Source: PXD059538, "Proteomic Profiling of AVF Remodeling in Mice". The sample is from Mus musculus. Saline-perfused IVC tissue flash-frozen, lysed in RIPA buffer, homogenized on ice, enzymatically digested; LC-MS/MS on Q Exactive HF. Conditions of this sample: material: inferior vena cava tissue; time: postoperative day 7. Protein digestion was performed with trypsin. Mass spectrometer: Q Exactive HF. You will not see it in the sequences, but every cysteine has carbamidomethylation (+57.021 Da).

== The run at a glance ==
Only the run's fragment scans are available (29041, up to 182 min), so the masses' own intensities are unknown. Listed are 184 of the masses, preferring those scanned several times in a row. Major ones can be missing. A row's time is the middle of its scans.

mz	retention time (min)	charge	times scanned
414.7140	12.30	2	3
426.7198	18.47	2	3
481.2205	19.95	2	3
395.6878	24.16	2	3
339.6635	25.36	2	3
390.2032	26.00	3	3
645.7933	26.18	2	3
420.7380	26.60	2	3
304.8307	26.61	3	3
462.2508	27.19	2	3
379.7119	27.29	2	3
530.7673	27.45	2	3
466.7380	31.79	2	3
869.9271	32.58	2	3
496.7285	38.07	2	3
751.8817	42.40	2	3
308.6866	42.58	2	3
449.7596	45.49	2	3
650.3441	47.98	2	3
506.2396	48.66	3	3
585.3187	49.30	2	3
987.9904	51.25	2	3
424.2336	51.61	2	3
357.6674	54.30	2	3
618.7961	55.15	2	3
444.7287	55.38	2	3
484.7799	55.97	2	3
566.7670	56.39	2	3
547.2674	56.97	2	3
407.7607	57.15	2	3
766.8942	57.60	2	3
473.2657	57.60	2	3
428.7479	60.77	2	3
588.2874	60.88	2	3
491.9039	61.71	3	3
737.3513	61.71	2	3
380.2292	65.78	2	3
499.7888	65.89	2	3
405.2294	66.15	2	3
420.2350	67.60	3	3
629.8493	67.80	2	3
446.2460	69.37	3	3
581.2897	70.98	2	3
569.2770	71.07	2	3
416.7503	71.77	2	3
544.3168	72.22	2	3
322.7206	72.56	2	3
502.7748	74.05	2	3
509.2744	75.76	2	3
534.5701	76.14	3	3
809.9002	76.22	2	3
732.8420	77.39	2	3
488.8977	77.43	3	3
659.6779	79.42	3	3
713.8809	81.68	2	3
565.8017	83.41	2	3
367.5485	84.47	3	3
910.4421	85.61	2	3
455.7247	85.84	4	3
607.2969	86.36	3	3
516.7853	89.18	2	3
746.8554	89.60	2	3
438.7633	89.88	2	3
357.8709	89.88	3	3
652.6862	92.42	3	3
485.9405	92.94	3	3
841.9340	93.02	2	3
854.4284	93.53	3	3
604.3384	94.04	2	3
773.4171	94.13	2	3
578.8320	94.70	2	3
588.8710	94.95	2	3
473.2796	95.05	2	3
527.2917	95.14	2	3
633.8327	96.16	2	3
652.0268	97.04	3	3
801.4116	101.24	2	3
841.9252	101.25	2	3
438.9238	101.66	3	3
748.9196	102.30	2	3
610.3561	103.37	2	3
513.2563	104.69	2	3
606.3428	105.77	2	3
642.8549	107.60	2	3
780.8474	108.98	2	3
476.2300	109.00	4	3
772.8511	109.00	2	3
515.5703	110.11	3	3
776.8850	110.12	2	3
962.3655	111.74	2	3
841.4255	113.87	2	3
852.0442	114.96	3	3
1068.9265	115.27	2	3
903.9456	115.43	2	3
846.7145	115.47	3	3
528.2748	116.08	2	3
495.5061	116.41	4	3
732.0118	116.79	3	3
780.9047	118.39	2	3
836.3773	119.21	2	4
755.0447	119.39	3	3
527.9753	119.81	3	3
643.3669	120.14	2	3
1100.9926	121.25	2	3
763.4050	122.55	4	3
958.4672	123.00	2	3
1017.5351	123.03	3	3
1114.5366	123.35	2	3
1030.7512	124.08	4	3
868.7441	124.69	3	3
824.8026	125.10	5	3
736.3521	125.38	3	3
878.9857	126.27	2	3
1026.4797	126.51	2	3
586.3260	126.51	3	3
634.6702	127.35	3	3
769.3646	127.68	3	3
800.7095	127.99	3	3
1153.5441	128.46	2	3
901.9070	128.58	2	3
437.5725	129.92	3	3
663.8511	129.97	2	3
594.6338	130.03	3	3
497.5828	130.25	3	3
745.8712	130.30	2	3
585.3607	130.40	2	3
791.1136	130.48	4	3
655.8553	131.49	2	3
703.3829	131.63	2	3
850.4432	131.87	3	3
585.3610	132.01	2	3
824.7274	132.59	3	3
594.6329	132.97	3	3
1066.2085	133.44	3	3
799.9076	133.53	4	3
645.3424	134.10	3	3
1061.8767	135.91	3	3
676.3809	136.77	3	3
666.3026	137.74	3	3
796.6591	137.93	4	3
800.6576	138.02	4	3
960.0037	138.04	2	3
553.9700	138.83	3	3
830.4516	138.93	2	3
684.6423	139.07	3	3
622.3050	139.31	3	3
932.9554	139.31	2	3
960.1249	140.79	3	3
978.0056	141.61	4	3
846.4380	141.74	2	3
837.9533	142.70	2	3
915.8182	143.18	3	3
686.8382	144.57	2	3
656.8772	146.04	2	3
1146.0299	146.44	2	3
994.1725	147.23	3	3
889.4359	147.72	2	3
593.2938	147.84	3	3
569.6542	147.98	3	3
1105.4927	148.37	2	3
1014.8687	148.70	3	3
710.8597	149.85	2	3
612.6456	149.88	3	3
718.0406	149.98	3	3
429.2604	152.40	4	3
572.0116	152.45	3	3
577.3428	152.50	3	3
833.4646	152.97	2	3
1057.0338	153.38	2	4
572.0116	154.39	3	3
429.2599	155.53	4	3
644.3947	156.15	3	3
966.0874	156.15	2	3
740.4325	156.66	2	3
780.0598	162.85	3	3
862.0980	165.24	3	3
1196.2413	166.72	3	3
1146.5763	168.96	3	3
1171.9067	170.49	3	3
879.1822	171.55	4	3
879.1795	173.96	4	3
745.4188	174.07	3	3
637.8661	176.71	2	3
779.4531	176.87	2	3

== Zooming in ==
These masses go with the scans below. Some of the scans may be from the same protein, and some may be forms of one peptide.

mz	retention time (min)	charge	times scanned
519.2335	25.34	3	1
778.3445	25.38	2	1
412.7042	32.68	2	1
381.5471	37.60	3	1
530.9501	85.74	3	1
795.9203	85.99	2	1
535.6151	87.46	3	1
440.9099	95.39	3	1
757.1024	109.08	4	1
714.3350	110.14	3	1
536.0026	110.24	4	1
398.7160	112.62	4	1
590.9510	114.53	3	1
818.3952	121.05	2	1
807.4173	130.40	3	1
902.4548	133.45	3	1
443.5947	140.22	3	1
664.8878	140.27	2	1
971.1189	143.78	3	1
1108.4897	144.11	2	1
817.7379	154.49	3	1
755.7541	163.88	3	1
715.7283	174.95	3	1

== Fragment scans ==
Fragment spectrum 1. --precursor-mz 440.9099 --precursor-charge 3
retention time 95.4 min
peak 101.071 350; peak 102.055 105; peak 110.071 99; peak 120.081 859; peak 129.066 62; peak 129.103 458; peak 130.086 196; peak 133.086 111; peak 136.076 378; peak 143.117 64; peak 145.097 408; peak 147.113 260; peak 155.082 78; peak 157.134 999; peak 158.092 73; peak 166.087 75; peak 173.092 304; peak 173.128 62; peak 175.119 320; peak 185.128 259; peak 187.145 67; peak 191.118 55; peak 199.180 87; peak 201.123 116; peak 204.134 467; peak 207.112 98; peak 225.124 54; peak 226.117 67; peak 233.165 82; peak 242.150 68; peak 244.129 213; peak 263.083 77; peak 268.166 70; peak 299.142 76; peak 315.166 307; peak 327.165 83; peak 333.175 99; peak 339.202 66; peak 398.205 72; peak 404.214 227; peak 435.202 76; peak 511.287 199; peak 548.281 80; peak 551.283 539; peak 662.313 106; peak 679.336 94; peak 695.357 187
Peptide call: AITAATLQFAEGK (confidence 99%)
Peak assignments: 101.071: immonium Q | 102.055: immonium E | 120.081: immonium F | 129.103: y(1)-H2O | 130.086: y(1)-NH3 | 145.097: int(TA-CO) | 147.113: y(1) | 155.082: int(TA-H2O) | 157.134: a(2) | 173.092: int(TA) | 185.128: b(2) | 204.134: y(2) | 226.117: int(TAA-H2O) | 242.150: int(LQ) | 244.129: int(TAA) | 268.166: b(3)-H2O | 315.166: y(3)-H2O | 333.175: y(3) | 339.202: b(4)-H2O | 404.214: y(4) | 511.287: b(6)-H2O | 551.283: y(5) | 662.313: y(6)-NH3 | 679.336: y(6)

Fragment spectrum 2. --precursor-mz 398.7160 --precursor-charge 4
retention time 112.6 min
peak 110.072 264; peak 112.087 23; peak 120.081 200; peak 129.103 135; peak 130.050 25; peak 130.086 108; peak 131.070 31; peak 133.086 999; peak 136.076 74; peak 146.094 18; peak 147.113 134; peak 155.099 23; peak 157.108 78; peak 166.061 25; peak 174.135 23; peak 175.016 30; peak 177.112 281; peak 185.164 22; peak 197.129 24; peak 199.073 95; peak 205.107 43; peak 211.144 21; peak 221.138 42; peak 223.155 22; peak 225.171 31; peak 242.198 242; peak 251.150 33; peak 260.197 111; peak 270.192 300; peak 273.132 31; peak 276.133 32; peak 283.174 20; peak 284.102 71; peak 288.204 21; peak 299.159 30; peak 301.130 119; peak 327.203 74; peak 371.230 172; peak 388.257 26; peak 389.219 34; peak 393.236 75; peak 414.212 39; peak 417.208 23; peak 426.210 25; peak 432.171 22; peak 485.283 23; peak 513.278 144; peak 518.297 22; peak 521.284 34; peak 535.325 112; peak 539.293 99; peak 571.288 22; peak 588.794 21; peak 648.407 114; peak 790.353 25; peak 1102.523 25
Peptide call: RLENMYHLFQLK (confidence 99%)
Peak assignments: 110.072: immonium H | 112.087: immonium R-NH3 | 120.081: immonium F | 129.103: y(1)-H2O | 130.086: y(1)-NH3 | 136.076: immonium Y | 147.113: y(1) | 223.155: int(HL-CO) | 242.198: a(2) | 251.150: int(HL) | 260.197: y(2) | 270.192: b(2) | 273.132: int(YH-CO) | 276.133: int(FQ) | 299.159: y(9)⁴⁺ | 301.130: int(YH) | 371.230: y(3)-NH3 | 388.257: y(3) | 389.219: int(LFQ) | 393.236: y(6)²⁺ | 414.212: int(YHL) | 432.171: int(MYH) | 485.283: a(4) | 513.278: b(4) | 518.297: y(4)-NH3 | 535.325: y(4) | 588.794: y(9)-NH3²⁺ | 648.407: y(5) | 790.353: b(6)-NH3

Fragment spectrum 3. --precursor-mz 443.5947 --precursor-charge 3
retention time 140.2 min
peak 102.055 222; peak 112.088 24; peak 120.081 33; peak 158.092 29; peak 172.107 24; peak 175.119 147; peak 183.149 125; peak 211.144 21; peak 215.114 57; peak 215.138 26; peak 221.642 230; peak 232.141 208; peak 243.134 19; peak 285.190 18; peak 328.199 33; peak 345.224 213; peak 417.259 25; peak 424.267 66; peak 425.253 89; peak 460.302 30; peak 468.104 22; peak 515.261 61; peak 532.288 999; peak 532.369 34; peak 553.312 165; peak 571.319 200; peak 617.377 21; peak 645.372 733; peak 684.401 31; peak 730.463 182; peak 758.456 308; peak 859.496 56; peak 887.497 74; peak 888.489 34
Peptide call: RFLDLLEPLGR (confidence 99%)
Peak assignments: 102.055: immonium E | 112.088: immonium R-NH3 | 120.081: immonium F | 158.092: y(1)-NH3 | 175.119: y(1) | 183.149: int(PL-CO) | 211.144: int(PL) | 215.114: y(2)-NH3 | 215.138: int(LE-CO) | 221.642: y(4)²⁺ | 232.141: y(2) | 243.134: int(LE) | 328.199: y(3)-NH3 | 345.224: y(3) | 417.259: b(3) | 424.267: y(4)-H2O | 425.253: y(4)-NH3 | 515.261: b(4)-NH3 | 532.288: b(4) | 553.312: y(5)-H2O | 571.319: y(5) | 617.377: a(5) | 645.372: b(5) | 684.401: y(6) | 730.463: a(6) | 758.456: b(6) | 887.497: b(7)

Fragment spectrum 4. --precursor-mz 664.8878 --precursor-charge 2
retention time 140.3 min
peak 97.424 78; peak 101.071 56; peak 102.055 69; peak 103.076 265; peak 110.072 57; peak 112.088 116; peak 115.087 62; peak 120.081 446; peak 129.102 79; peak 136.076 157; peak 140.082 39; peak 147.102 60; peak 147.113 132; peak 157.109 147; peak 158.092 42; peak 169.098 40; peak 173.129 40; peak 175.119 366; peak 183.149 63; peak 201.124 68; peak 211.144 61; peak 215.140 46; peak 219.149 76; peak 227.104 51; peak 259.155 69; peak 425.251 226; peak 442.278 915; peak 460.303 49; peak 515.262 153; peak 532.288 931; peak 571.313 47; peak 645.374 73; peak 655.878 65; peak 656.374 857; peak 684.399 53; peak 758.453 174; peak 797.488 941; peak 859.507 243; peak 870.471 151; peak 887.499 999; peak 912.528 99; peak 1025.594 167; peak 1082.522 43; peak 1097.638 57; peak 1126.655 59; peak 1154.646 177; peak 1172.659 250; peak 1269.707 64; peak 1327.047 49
Same neutral mass as scan 3, in a different charge state and at about the same time. Shared peaks include that scan's b(4), b(5), b(6), b(7), y(1), y(5) and y(6).
Peptide call: RFLDLLEPLGR (confidence 99%)
Peak assignments: 102.055: immonium E | 112.088: immonium R-NH3 | 120.081: immonium F | 157.109: y(1)-H2O | 158.092: y(1)-NH3 | 175.119: y(1) | 183.149: int(PL-CO) | 211.144: int(PL) | 227.104: int(EP) | 425.251: y(4)-NH3 | 442.278: y(4) | 515.262: b(4)-NH3 | 532.288: b(4) | 571.313: y(5) | 645.374: b(5) | 655.878: prec-H2O²⁺ | 656.374: prec-NH3²⁺ | 684.399: y(6) | 758.453: b(6) | 797.488: y(7) | 859.507: a(7) | 870.471: b(7)-NH3 | 887.499: b(7) | 912.528: y(8) | 1025.594: y(9) | 1097.638: b(9) | 1126.655: a(10) | 1154.646: b(10) | 1172.659: y(10)

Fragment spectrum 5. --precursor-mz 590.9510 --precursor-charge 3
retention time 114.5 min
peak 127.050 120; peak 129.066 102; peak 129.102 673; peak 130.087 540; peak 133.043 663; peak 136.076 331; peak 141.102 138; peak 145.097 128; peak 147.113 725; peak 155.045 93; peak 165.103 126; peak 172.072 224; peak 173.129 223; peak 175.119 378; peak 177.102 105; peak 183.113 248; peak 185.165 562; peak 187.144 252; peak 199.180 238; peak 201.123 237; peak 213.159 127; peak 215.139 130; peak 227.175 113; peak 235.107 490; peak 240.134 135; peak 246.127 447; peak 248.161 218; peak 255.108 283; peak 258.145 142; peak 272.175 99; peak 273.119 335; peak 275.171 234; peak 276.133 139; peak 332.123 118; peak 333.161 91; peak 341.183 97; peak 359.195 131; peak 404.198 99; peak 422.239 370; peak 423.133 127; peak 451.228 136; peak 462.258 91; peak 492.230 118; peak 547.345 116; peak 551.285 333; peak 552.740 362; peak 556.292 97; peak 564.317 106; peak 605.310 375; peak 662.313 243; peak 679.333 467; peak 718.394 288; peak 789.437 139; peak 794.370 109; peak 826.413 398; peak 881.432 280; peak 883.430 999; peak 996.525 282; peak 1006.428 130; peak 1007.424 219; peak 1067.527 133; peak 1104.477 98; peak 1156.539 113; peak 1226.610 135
Peptide call: GNTLTQCLGFQEFQK (confidence 90%)
Peak assignments: 129.102: y(1)-H2O | 130.087: y(1)-NH3 | 133.043: immonium C(cam) | 147.113: y(1) | 155.045: b(2)-NH3 | 172.072: b(2) | 255.108: b(3)-H2O | 258.145: y(2)-NH3 | 273.119: b(3) | 275.171: y(2) | 422.239: y(3) | 551.285: y(4) | 662.313: y(5)-NH3 | 679.333: y(5) | 826.413: y(6) | 883.430: y(7) | 996.525: y(8) | 1156.539: y(9)

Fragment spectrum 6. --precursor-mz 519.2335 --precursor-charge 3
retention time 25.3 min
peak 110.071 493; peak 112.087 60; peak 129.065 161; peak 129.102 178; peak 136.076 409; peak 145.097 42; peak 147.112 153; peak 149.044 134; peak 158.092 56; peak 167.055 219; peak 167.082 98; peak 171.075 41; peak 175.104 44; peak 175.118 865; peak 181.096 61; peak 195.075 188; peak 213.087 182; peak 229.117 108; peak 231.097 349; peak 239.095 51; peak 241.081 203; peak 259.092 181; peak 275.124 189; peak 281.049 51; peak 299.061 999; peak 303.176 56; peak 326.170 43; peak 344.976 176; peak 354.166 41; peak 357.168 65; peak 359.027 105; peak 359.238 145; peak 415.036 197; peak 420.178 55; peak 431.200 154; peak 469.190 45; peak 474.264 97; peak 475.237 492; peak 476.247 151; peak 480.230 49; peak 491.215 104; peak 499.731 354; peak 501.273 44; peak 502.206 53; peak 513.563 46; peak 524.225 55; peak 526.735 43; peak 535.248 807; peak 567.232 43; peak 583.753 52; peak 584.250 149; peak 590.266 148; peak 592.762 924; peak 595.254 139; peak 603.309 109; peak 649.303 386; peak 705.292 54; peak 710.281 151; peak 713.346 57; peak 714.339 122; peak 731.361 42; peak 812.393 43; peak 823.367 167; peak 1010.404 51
Peptide call: EEIDAHRDDYHR (confidence 99%)
Peak assignments: 110.071: immonium H | 112.087: immonium R-NH3 | 136.076: immonium Y | 158.092: y(1)-NH3 | 175.118: y(1) | 229.117: int(ID) | 231.097: a(2) | 241.081: b(2)-H2O | 259.092: b(2) | 354.166: b(3)-H2O | 431.200: y(6)²⁺ | 469.190: b(4)-H2O | 475.237: y(3) | 480.230: int(DAHR) | 491.215: y(7)-NH3²⁺ | 499.731: y(7)²⁺ | 513.563: prec-NH3³⁺ | 526.735: y(8)-NH3²⁺ | 535.248: y(8)²⁺ | 583.753: y(9)-H2O²⁺ | 584.250: y(9)-NH3²⁺ | 590.266: y(4) | 592.762: y(9)²⁺ | 649.303: y(10)²⁺ | 705.292: y(5)

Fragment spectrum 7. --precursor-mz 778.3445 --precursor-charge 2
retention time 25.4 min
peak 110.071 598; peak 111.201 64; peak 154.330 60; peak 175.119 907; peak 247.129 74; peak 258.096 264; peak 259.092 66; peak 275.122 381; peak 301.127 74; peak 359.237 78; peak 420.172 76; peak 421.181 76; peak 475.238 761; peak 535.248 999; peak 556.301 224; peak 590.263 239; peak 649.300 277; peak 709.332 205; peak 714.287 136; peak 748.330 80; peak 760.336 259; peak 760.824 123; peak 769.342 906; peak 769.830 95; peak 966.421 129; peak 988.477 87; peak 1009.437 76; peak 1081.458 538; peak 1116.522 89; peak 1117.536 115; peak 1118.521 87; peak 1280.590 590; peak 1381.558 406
Same neutral mass as scan 6, in a different charge state and at about the same time. The peaks in common include scan 6's b(2), y(1), y(3), y(4), y(8)²⁺ and y(10)²⁺.
Peptide call: EEIDAHRDDYHR (confidence 90%)
Peak assignments: 110.071: immonium H | 175.119: y(1) | 259.092: b(2) | 301.127: int(YH) | 475.238: y(3) | 535.248: y(8)²⁺ | 590.263: y(4) | 649.300: y(10)²⁺ | 769.342: prec-H2O²⁺ | 769.830: prec-NH3²⁺ | 966.421: b(8) | 1081.458: b(9) | 1280.590: y(10)-NH3 | 1381.558: b(11)

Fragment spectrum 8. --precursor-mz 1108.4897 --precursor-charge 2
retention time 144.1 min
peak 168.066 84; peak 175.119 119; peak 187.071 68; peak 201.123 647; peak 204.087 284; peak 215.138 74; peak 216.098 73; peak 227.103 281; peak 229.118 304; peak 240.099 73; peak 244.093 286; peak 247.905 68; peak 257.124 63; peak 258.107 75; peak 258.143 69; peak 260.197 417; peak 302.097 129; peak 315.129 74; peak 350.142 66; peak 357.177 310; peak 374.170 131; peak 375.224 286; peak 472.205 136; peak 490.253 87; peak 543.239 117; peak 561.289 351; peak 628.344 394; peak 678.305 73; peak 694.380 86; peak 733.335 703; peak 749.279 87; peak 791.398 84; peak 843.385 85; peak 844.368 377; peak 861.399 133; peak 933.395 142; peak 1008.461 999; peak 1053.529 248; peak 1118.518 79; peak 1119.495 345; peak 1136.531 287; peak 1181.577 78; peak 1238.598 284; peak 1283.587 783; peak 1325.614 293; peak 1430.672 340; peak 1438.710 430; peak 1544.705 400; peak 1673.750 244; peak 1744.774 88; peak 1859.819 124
Peptide call: DLQDAENFFQFQGDADDLK (confidence 99%)
Peak assignments: 187.071: int(DA) | 201.123: a(2) | 216.098: int(QD-CO) | 229.118: b(2) | 244.093: int(QD) | 260.197: y(2) | 302.097: int(DAD) | 315.129: int(QDA) | 357.177: b(3) | 375.224: y(3) | 472.205: b(4) | 490.253: y(4) | 543.239: b(5) | 561.289: y(5) | 733.335: y(7) | 843.385: y(8)-H2O | 844.368: y(8)-NH3 | 861.399: y(8) | 933.395: b(8) | 1008.461: y(9) | 1118.518: y(10)-H2O | 1119.495: y(10)-NH3 | 1136.531: y(10) | 1283.587: y(11) | 1430.672: y(12) | 1544.705: y(13) | 1673.750: y(14) | 1744.774: y(15) | 1859.819: y(16)

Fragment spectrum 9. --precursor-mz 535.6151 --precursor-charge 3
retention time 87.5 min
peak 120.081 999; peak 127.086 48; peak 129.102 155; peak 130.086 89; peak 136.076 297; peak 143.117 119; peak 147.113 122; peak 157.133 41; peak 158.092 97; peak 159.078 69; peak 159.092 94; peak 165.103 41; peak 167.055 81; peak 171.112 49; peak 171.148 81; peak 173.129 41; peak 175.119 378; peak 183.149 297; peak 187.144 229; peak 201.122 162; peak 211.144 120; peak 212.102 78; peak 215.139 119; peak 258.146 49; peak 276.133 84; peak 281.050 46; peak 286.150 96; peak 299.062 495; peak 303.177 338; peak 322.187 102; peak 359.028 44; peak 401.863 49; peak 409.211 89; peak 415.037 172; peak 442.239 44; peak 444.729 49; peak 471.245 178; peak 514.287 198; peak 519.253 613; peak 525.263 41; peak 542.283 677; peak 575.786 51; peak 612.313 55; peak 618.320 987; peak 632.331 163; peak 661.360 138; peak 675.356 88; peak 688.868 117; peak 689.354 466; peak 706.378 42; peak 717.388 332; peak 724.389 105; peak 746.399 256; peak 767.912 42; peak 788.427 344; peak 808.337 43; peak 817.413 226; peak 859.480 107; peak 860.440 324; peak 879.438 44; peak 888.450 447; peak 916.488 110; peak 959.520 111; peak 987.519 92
Peptide call: RWQAFQAVVSEQR (confidence 99%)
Peak assignments: 120.081: immonium F | 143.117: int(AV-CO) | 158.092: y(1)-NH3 | 159.092: immonium W | 171.112: int(AV) | 175.119: y(1) | 276.133: int(FQ) | 286.150: y(2)-NH3 | 303.177: y(2) | 409.211: b(6)²⁺ | 444.729: b(7)²⁺ | 471.245: b(3) | 514.287: a(4) | 519.253: y(4) | 525.263: b(4)-NH3 | 542.283: b(4) | 618.320: y(5) | 661.360: a(5) | 689.354: b(5) | 717.388: y(6) | 788.427: y(7) | 817.413: b(6) | 888.450: b(7) | 916.488: y(8) | 959.520: a(8) | 987.519: b(8)

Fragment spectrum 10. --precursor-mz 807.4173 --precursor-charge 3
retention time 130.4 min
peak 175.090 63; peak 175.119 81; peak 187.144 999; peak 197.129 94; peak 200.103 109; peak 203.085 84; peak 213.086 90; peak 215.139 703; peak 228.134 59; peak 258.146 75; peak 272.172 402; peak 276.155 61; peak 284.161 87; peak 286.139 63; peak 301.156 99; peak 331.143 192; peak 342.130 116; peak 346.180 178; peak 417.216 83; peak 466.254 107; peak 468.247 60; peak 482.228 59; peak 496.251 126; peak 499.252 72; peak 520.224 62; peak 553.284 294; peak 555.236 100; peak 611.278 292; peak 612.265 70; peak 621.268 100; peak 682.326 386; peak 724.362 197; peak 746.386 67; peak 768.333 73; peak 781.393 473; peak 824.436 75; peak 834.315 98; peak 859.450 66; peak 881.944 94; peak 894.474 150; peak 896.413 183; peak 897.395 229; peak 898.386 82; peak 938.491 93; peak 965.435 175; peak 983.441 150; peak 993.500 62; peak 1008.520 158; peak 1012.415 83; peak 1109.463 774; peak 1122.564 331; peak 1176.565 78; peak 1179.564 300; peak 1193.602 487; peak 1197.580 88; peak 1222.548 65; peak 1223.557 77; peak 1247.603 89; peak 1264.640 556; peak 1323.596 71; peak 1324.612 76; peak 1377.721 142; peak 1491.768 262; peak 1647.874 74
Peptide call: TLMAQIDGVNLAANNLVESGHPR (confidence 99%)
Peak assignments: 175.090: int(MA-CO) | 175.119: y(1) | 187.144: a(2) | 197.129: b(2)-H2O | 200.103: int(AQ) | 203.085: int(MA) | 215.139: b(2) | 228.134: int(NL) | 272.172: y(2) | 286.139: int(IDG) | 331.143: int(MAQ) | 346.180: b(3) | 417.216: b(4) | 466.254: y(4) | 496.251: y(9)-NH3²⁺ | 553.284: y(5) | 682.326: y(6) | 746.386: y(14)²⁺ | 781.393: y(7) | 824.436: y(16)²⁺ | 881.944: y(17)²⁺ | 894.474: y(8) | 938.491: y(18)²⁺ | 1008.520: y(9) | 1122.564: y(10) | 1176.565: y(11)-NH3 | 1193.602: y(11) | 1247.603: y(12)-NH3 | 1264.640: y(12) | 1377.721: y(13) | 1491.768: y(14)
Probably co-isolated: HSTGIDIGDSLTIPDEFTEDEK/3 at m/z 807.04, with 276.155: y(2) | 520.224: y(4) | 611.278: b(6) | 621.268: y(5) | 724.362: b(7) | 896.413: b(9) | 983.441: b(10) | 1012.415: y(8) | 1109.463: y(9) | 1197.580: b(12) | 1222.548: y(10) | 1323.596: y(11)

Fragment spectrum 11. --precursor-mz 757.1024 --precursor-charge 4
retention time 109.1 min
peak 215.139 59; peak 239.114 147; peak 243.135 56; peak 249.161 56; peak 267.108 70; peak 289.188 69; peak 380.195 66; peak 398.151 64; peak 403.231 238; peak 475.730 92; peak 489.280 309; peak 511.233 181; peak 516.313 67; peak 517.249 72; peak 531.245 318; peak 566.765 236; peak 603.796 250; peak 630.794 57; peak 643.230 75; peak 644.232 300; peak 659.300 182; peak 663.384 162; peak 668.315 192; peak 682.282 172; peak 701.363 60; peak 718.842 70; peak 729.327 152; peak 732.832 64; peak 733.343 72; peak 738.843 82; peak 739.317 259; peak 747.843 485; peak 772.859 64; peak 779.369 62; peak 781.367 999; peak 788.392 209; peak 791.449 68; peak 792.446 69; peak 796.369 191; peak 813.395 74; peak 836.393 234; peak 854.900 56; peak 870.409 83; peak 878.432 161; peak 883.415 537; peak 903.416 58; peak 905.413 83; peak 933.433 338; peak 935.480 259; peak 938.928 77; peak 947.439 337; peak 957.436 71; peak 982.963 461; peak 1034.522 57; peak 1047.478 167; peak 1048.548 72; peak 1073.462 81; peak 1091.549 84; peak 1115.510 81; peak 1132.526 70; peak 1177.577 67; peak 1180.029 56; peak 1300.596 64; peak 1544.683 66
Peptide call: GVMEHLEHQAQGFPEEFRDSPDVTNR (confidence 99%)
Peak assignments: 215.139: int(LE-CO) | 239.114: int(EH-CO) | 243.135: int(LE) | 267.108: int(EH) | 380.195: int(EHL) | 398.151: int(MEH) | 489.280: y(4) | 511.233: int(MEHL) | 517.249: int(HLEH) | 531.245: b(9)²⁺ | 566.765: b(10)²⁺ | 603.796: y(10)²⁺ | 630.794: b(11)²⁺ | 659.300: b(12)²⁺ | 668.315: y(11)²⁺ | 701.363: y(6) | 732.832: b(13)²⁺ | 772.859: b(14)-NH3²⁺ | 781.367: b(14)²⁺ | 788.392: y(7) | 796.369: b(7) | 854.900: y(14)²⁺ | 870.409: y(22)³⁺ | 883.415: y(15)²⁺ | 903.416: y(8) | 933.433: b(8) | 938.928: y(16)-NH3²⁺ | 947.439: y(16)²⁺ | 982.963: y(17)²⁺ | 1115.510: y(19)²⁺ | 1132.526: b(10) | 1180.029: y(20)²⁺ | 1300.596: b(12)-NH3 | 1544.683: b(14)-NH3

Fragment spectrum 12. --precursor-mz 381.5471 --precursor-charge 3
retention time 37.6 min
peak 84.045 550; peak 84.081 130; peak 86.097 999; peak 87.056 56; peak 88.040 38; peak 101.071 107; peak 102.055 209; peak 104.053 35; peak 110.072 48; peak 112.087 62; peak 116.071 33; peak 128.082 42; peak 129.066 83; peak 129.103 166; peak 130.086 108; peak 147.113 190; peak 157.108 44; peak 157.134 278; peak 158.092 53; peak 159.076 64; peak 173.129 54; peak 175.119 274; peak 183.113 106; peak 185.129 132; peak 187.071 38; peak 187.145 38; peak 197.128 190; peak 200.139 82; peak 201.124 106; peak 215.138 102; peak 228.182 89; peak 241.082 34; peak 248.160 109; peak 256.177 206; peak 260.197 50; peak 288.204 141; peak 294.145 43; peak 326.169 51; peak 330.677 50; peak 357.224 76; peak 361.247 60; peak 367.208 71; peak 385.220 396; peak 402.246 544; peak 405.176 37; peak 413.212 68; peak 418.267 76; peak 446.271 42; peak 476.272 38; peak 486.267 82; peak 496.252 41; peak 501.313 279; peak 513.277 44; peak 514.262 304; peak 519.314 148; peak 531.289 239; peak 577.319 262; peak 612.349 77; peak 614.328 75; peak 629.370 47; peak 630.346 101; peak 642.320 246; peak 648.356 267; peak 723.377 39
Peptide call: RVEEQVNLR (confidence 99%)
Peak assignments: 84.045: immonium E-H2O | 86.097: immonium L/I | 87.056: immonium N | 101.071: immonium Q | 102.055: immonium E | 112.087: immonium R-NH3 | 157.108: y(1)-H2O | 158.092: y(1)-NH3 | 175.119: y(1) | 228.182: a(2) | 256.177: b(2) | 288.204: y(2) | 357.224: a(3) | 367.208: b(3)-H2O | 385.220: b(3) | 402.246: y(3) | 486.267: a(4) | 496.252: b(4)-H2O | 501.313: y(4) | 514.262: b(4) | 612.349: y(5)-NH3 | 614.328: a(5) | 629.370: y(5) | 642.320: b(5) | 723.377: b(6)-H2O

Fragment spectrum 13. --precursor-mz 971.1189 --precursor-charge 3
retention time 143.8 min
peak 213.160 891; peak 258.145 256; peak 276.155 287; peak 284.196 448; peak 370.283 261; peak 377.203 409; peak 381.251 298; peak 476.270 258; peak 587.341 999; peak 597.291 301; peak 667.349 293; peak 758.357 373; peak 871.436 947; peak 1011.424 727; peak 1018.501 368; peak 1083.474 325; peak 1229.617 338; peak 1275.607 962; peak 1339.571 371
Peptide call: KEELEELFADAPSLGAEAGDTDM[Oxidation]SIEK (confidence 90%)
Peak assignments: 258.145: b(2) | 276.155: y(2) | 476.270: y(4) | 758.357: b(6) | 871.436: b(7) | 1011.424: y(9) | 1018.501: b(8) | 1275.607: b(11) | 1339.571: y(13)

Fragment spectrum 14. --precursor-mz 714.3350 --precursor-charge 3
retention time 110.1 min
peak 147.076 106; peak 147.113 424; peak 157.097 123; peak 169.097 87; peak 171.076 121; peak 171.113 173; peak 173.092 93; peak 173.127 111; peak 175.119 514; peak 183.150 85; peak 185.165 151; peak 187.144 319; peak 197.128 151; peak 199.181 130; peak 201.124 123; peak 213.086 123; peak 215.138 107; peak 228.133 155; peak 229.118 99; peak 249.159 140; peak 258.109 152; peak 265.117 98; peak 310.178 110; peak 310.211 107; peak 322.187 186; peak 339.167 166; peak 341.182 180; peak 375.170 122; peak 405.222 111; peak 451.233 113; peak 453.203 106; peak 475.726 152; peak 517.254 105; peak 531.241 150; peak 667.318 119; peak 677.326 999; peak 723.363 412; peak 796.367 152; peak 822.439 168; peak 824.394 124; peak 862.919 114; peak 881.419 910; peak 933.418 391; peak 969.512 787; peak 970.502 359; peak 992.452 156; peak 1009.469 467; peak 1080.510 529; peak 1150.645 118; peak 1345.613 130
Relative to scan 11, this peptide measures about 884.40 Da lighter. Shared peaks include that scan's b(7), b(8) and b(9)²⁺.
Peptide call: GVMEHLEHQAQGFPEEFR (confidence 99%)
Peak assignments: 157.097: b(2) | 175.119: y(1) | 322.187: y(2) | 339.167: y(5)²⁺ | 451.233: y(3) | 517.254: int(HLEH) | 531.241: b(9)²⁺ | 667.318: b(6) | 677.326: y(5) | 796.367: b(7) | 824.394: y(6) | 862.919: y(14)²⁺ | 881.419: y(7) | 933.418: b(8) | 992.452: y(8)-NH3 | 1009.469: y(8) | 1080.510: y(9) | 1345.613: y(11)

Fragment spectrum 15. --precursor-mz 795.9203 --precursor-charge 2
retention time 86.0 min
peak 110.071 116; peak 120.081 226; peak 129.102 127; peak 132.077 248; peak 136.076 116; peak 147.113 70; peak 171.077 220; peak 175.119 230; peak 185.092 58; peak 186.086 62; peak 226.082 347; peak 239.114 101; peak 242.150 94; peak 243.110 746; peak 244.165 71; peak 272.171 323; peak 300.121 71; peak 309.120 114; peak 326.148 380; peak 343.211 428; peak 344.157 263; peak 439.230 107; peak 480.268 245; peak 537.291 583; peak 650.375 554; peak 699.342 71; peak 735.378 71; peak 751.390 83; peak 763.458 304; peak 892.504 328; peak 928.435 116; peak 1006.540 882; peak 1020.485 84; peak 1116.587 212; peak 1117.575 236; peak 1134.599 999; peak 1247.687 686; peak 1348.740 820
Peptide call: NQTLQNEILGHAPR (confidence 99%)
Peak assignments: 110.071: immonium H | 175.119: y(1) | 226.082: b(2)-NH3 | 242.150: int(LQ) | 243.110: b(2) | 272.171: y(2) | 326.148: b(3)-H2O | 343.211: y(3) | 344.157: b(3) | 439.230: b(4)-H2O | 480.268: y(4) | 537.291: y(5) | 650.375: y(6) | 699.342: b(6) | 763.458: y(7) | 892.504: y(8) | 1006.540: y(9) | 1116.587: y(10)-H2O | 1117.575: y(10)-NH3 | 1134.599: y(10) | 1247.687: y(11) | 1348.740: y(12)

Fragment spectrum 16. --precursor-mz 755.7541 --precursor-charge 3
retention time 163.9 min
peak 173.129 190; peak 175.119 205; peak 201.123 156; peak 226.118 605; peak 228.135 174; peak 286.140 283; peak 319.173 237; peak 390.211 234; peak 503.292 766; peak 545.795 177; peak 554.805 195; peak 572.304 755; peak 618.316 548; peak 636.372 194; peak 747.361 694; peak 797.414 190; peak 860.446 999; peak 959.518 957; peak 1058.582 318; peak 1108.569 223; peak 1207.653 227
Peptide call: KTDQVPQPTLVVVLEDIASGR (confidence 99%)
Peak assignments: 175.119: y(1) | 226.118: int(PQ) | 228.135: int(QV) | 319.173: y(3) | 390.211: y(4) | 503.292: y(5) | 545.795: b(10)-H2O²⁺ | 554.805: b(10)²⁺ | 572.304: b(5) | 618.316: y(6) | 636.372: int(PQPTLV) | 747.361: y(7) | 797.414: b(7) | 860.446: y(8) | 959.518: y(9) | 1058.582: y(10) | 1207.653: b(11)

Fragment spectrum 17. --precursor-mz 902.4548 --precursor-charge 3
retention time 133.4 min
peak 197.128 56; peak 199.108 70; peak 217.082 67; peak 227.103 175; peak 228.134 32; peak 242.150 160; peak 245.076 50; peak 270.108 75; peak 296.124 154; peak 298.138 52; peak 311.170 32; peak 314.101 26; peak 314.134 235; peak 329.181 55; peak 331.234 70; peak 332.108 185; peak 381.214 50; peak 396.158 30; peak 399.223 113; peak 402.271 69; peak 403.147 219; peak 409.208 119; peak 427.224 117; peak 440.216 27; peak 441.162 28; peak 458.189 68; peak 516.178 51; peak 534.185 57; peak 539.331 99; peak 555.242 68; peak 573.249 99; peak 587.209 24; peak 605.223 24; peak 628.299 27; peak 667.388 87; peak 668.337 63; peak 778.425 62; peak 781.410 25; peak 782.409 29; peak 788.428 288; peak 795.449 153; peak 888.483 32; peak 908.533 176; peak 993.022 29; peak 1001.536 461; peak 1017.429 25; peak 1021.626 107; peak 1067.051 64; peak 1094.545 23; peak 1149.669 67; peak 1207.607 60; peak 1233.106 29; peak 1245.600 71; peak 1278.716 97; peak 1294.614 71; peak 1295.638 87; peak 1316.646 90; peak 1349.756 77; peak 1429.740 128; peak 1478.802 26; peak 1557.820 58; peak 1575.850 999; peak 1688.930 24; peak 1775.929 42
Peptide call: AVASEDMPESLPEAEQLLQQHAAIK (confidence 99%)
Peak assignments: 199.108: int(PE-CO) | 217.082: int(SE) | 227.103: int(PE) | 242.150: b(3) | 245.076: int(ED) | 296.124: int(PES-H2O) | 298.138: int(PEA) | 311.170: b(4)-H2O | 314.101: int(SED-H2O) | 314.134: int(PES) | 329.181: b(4) | 331.234: y(3) | 332.108: int(SED) | 402.271: y(4) | 403.147: int(ASED) | 440.216: b(5)-H2O | 458.189: int(EAEQ) | 539.331: y(5) | 555.242: b(6)-H2O | 573.249: b(6) | 667.388: y(6) | 778.425: y(7)-NH3 | 788.428: y(14)²⁺ | 795.449: y(7) | 888.483: y(16)²⁺ | 908.533: y(8) | 993.022: y(18)-NH3²⁺ | 1001.536: y(18)²⁺ | 1017.429: b(10) | 1021.626: y(9) | 1067.051: y(19)²⁺ | 1149.669: y(10) | 1278.716: y(11) | 1349.756: y(12) | 1478.802: y(13) | 1557.820: y(14)-H2O | 1575.850: y(14) | 1688.930: y(15)

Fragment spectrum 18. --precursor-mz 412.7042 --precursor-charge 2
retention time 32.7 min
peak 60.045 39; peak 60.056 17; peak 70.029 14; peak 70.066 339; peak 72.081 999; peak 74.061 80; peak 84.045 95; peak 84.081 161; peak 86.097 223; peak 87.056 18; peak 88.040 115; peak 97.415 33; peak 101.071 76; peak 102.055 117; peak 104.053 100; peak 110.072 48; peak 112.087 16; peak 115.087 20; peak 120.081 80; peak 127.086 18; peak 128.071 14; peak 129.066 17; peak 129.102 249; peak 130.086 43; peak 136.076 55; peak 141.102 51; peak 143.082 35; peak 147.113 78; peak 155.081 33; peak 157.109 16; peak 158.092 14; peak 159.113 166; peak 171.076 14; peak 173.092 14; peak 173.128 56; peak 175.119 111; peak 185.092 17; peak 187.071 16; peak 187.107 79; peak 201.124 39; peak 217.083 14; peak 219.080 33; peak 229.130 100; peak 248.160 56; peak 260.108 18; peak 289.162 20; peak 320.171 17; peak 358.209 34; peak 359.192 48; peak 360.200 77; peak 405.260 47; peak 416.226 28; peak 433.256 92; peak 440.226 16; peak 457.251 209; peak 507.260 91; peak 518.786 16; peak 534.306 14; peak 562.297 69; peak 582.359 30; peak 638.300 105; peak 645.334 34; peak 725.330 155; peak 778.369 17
Peptide call: VSMMQTK (confidence 99%)
Peak assignments: 60.045: immonium S | 72.081: immonium V | 74.061: immonium T | 84.045: immonium Q-NH3 | 84.081: immonium K-NH3 | 101.071: immonium Q | 104.053: immonium M | 129.102: y(1)-H2O | 130.086: y(1)-NH3 | 147.113: y(1) | 159.113: a(2) | 187.107: b(2) | 248.160: y(2) | 358.209: y(3)-H2O | 359.192: y(3)-NH3 | 507.260: y(4) | 638.300: y(5) | 725.330: y(6)

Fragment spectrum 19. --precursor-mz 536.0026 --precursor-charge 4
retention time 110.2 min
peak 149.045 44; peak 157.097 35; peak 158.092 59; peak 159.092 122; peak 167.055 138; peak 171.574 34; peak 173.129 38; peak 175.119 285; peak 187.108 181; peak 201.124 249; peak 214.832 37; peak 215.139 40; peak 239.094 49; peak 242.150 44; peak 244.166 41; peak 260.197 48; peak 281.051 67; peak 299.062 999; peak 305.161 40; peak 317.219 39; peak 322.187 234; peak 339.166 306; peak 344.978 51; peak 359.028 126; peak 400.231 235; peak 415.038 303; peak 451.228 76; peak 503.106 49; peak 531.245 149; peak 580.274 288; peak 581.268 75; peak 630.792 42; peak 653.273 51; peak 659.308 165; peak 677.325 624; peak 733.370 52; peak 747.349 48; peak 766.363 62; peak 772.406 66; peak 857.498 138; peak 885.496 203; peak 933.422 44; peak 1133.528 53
The same neutral mass as scan 14, at another charge and at about the same time. Shared peaks include that scan's b(2), b(8), b(9)²⁺, y(1), y(2), y(3), y(5) and y(5)²⁺.
Peptide call: GVMEHLEHQAQGFPEEFR (confidence 99%)
Peak assignments: 157.097: b(2) | 158.092: y(1)-NH3 | 175.119: y(1) | 305.161: y(2)-NH3 | 322.187: y(2) | 339.166: y(5)²⁺ | 451.228: y(3) | 531.245: b(9)²⁺ | 580.274: y(4) | 630.792: b(11)²⁺ | 659.308: b(12)²⁺ | 677.325: y(5) | 933.422: b(8)

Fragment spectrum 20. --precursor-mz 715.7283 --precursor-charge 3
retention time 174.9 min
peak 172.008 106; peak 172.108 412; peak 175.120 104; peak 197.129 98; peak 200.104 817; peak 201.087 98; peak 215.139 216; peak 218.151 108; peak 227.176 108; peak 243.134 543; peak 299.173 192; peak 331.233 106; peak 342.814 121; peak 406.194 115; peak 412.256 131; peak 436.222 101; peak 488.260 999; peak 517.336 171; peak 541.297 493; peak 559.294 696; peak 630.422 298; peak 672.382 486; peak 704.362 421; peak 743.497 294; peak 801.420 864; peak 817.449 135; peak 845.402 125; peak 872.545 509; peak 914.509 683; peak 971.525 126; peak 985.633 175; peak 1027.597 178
Peptide call: EIAGTLMESEVLEILSVLAK (confidence 90%)
Peak assignments: 215.139: a(2) | 218.151: y(2) | 243.134: b(2) | 331.233: y(3) | 517.336: y(5) | 630.422: y(6) | 743.497: y(7) | 845.402: b(8) | 872.545: y(8) | 985.633: y(9)

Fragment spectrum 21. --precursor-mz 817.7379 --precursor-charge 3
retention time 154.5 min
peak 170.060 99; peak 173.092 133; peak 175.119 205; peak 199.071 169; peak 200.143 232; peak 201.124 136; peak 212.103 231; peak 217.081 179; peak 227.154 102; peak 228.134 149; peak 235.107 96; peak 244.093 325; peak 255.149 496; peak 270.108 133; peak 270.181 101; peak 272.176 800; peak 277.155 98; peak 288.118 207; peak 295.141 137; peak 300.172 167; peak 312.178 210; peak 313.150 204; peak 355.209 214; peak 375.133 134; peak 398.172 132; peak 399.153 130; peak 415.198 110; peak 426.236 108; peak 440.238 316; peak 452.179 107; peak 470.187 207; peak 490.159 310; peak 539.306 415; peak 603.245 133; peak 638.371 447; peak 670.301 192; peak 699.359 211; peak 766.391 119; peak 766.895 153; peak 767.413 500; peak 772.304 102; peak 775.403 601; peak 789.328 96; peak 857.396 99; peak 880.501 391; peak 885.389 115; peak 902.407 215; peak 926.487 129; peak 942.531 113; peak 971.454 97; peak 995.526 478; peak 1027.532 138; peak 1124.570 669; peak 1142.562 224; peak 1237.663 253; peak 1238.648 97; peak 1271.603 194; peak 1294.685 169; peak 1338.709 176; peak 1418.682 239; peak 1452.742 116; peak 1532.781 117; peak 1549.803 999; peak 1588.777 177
Peptide call: WLDQMDIPNTLEDLEVVQHR (confidence 99%)
Peak assignments: 175.119: y(1) | 212.103: int(PN) | 228.134: int(VQ) | 244.093: int(DQ) | 272.176: a(2) | 295.141: int(PNT-H2O) | 300.172: b(2) | 312.178: y(2) | 313.150: int(PNT) | 375.133: int(DQM) | 415.198: b(3) | 426.236: int(IPNT) | 440.238: y(3) | 490.159: int(DQMD) | 539.306: y(4) | 638.371: y(5) | 670.301: int(PNTLED) | 766.391: y(13)-H2O²⁺ | 766.895: y(13)-NH3²⁺ | 767.413: y(6) | 772.304: b(6)-NH3 | 775.403: y(13)²⁺ | 789.328: b(6) | 880.501: y(7) | 885.389: b(7)-NH3 | 902.407: b(7) | 995.526: y(8) | 1124.570: y(9) | 1237.663: y(10) | 1338.709: y(11) | 1452.742: y(12) | 1532.781: y(13)-NH3 | 1549.803: y(13)

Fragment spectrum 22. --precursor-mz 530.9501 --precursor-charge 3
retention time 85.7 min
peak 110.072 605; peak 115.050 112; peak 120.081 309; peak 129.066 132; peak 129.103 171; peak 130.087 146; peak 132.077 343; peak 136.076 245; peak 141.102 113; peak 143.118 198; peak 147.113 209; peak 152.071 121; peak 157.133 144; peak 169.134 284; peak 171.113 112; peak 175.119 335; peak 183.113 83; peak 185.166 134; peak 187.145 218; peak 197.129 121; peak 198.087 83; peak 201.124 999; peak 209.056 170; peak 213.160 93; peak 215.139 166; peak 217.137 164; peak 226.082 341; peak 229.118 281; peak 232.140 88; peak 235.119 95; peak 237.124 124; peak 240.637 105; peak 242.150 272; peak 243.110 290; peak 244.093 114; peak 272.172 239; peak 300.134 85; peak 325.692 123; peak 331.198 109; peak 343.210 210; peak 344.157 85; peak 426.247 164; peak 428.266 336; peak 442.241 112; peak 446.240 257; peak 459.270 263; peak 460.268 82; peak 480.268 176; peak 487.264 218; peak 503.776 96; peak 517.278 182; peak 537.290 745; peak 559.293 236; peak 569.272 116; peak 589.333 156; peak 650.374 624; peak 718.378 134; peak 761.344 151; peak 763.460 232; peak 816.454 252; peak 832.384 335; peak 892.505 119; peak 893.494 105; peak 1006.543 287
The same neutral mass as scan 15, at another charge and at about the same time. The peaks in common include scan 15's y(2), y(3), y(4), y(5), y(6), y(7), y(8) and y(9).
Peptide call: NQTLQNEILGHAPR (confidence 99%)
Peak assignments: 110.072: immonium H | 175.119: y(1) | 226.082: b(2)-NH3 | 240.637: y(4)²⁺ | 243.110: b(2) | 272.172: y(2) | 325.692: y(6)²⁺ | 343.210: y(3) | 344.157: b(3) | 480.268: y(4) | 503.776: y(9)²⁺ | 537.290: y(5) | 559.293: y(10)-NH3²⁺ | 650.374: y(6) | 763.460: y(7) | 892.505: y(8) | 1006.543: y(9)

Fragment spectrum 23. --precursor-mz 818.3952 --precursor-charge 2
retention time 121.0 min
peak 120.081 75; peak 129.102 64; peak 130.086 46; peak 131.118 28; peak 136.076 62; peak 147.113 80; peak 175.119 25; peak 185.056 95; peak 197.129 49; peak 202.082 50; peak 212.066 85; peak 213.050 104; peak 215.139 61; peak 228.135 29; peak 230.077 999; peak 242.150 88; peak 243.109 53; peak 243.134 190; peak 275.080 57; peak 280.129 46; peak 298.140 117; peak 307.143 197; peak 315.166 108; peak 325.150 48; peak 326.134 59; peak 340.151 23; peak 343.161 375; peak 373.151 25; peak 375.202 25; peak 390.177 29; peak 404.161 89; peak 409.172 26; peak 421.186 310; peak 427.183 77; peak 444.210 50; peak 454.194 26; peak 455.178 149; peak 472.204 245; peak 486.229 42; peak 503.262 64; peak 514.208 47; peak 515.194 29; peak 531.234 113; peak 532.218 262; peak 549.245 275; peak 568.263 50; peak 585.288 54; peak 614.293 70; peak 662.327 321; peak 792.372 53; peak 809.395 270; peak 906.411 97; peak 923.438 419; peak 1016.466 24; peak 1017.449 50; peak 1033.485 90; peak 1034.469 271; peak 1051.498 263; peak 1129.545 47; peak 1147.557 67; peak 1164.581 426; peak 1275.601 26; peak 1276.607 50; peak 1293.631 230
Peptide call: DNLELQNFLQNCK (confidence 99%)
Peak assignments: 120.081: immonium F | 129.102: y(1)-H2O | 130.086: y(1)-NH3 | 147.113: y(1) | 202.082: a(2) | 212.066: b(2)-H2O | 213.050: b(2)-NH3 | 215.139: int(LE-CO) | 228.135: int(NL) | 230.077: b(2) | 242.150: int(LQ) | 243.109: int(QN) | 243.134: int(LE) | 275.080: int(NC) | 307.143: y(2) | 315.166: a(3) | 325.150: b(3)-H2O | 326.134: b(3)-NH3 | 343.161: b(3) | 375.202: int(NFL) | 390.177: int(QNF) | 404.161: y(3)-NH3 | 421.186: y(3) | 444.210: a(4) | 454.194: b(4)-H2O | 455.178: b(4)-NH3 | 472.204: b(4) | 503.262: int(LQNF) | 531.234: y(4)-H2O | 532.218: y(4)-NH3 | 549.245: y(4) | 568.263: b(5)-NH3 | 585.288: b(5) | 662.327: y(5) | 792.372: y(6)-NH3 | 809.395: y(6) | 906.411: y(7)-NH3 | 923.438: y(7) | 1034.469: y(8)-NH3 | 1051.498: y(8) | 1147.557: y(9)-NH3 | 1164.581: y(9) | 1276.607: y(10)-NH3 | 1293.631: y(10)

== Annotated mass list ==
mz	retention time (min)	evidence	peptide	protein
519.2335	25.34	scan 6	EEIDAHRDDYHR	Sptb
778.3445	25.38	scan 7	EEIDAHRDDYHR	Sptb
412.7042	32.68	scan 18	VSMMQTK	Serpind1
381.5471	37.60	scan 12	RVEEQVNLR	Sptb
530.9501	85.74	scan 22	NQTLQNEILGHAPR	Sptb
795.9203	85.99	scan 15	NQTLQNEILGHAPR	Sptb
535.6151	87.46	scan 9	RWQAFQAVVSEQR	Sptb
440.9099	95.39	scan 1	AITAATLQFAEGK	Sptb
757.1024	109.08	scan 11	GVMEHLEHQAQGFPEEFRDSPDVTNR	Sptb
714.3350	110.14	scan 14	GVMEHLEHQAQGFPEEFR	Sptb
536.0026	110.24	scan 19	GVMEHLEHQAQGFPEEFR	Sptb
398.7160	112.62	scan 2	RLENMYHLFQLK	Sptb
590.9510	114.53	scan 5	GNTLTQCLGFQEFQK	Sptb
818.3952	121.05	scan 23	DNLELQNFLQNCK	Sptb
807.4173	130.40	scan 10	TLMAQIDGVNLAANNLVESGHPR	Sptb
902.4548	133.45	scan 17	AVASEDMPESLPEAEQLLQQHAAIK	Sptb
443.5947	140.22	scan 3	RFLDLLEPLGR	Sptb
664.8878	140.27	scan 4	RFLDLLEPLGR	Sptb
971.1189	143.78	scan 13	KEELEELFADAPSLGAEAGDTDM[Oxidation]SIEK	Sptb
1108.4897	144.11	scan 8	DLQDAENFFQFQGDADDLK	Sptb
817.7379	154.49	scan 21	WLDQMDIPNTLEDLEVVQHR	Sptb
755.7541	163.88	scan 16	KTDQVPQPTLVVVLEDIASGR	Prr14
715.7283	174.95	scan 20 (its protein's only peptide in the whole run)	EIAGTLMESEVLEILSVLAK	Unc45a (rests on one peptide)

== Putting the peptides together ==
- Scans 1, 2, 3, 4, 5, 6, 7, 8, 9, 10, 11, 12, 13, 14, 15, 17, 19, 21, 22 and 23: 16 peptides of Spectrin beta chain, erythrocytic (Sptb, P15508). These scans cover residues 578-590, 730-748, 789-814, 862-881, 891-913, 927-939, 1075-1111, 1153-1167, 1264-1276, 1415-1461, 1512-1525 and 1677-1688 of its 2128 residues.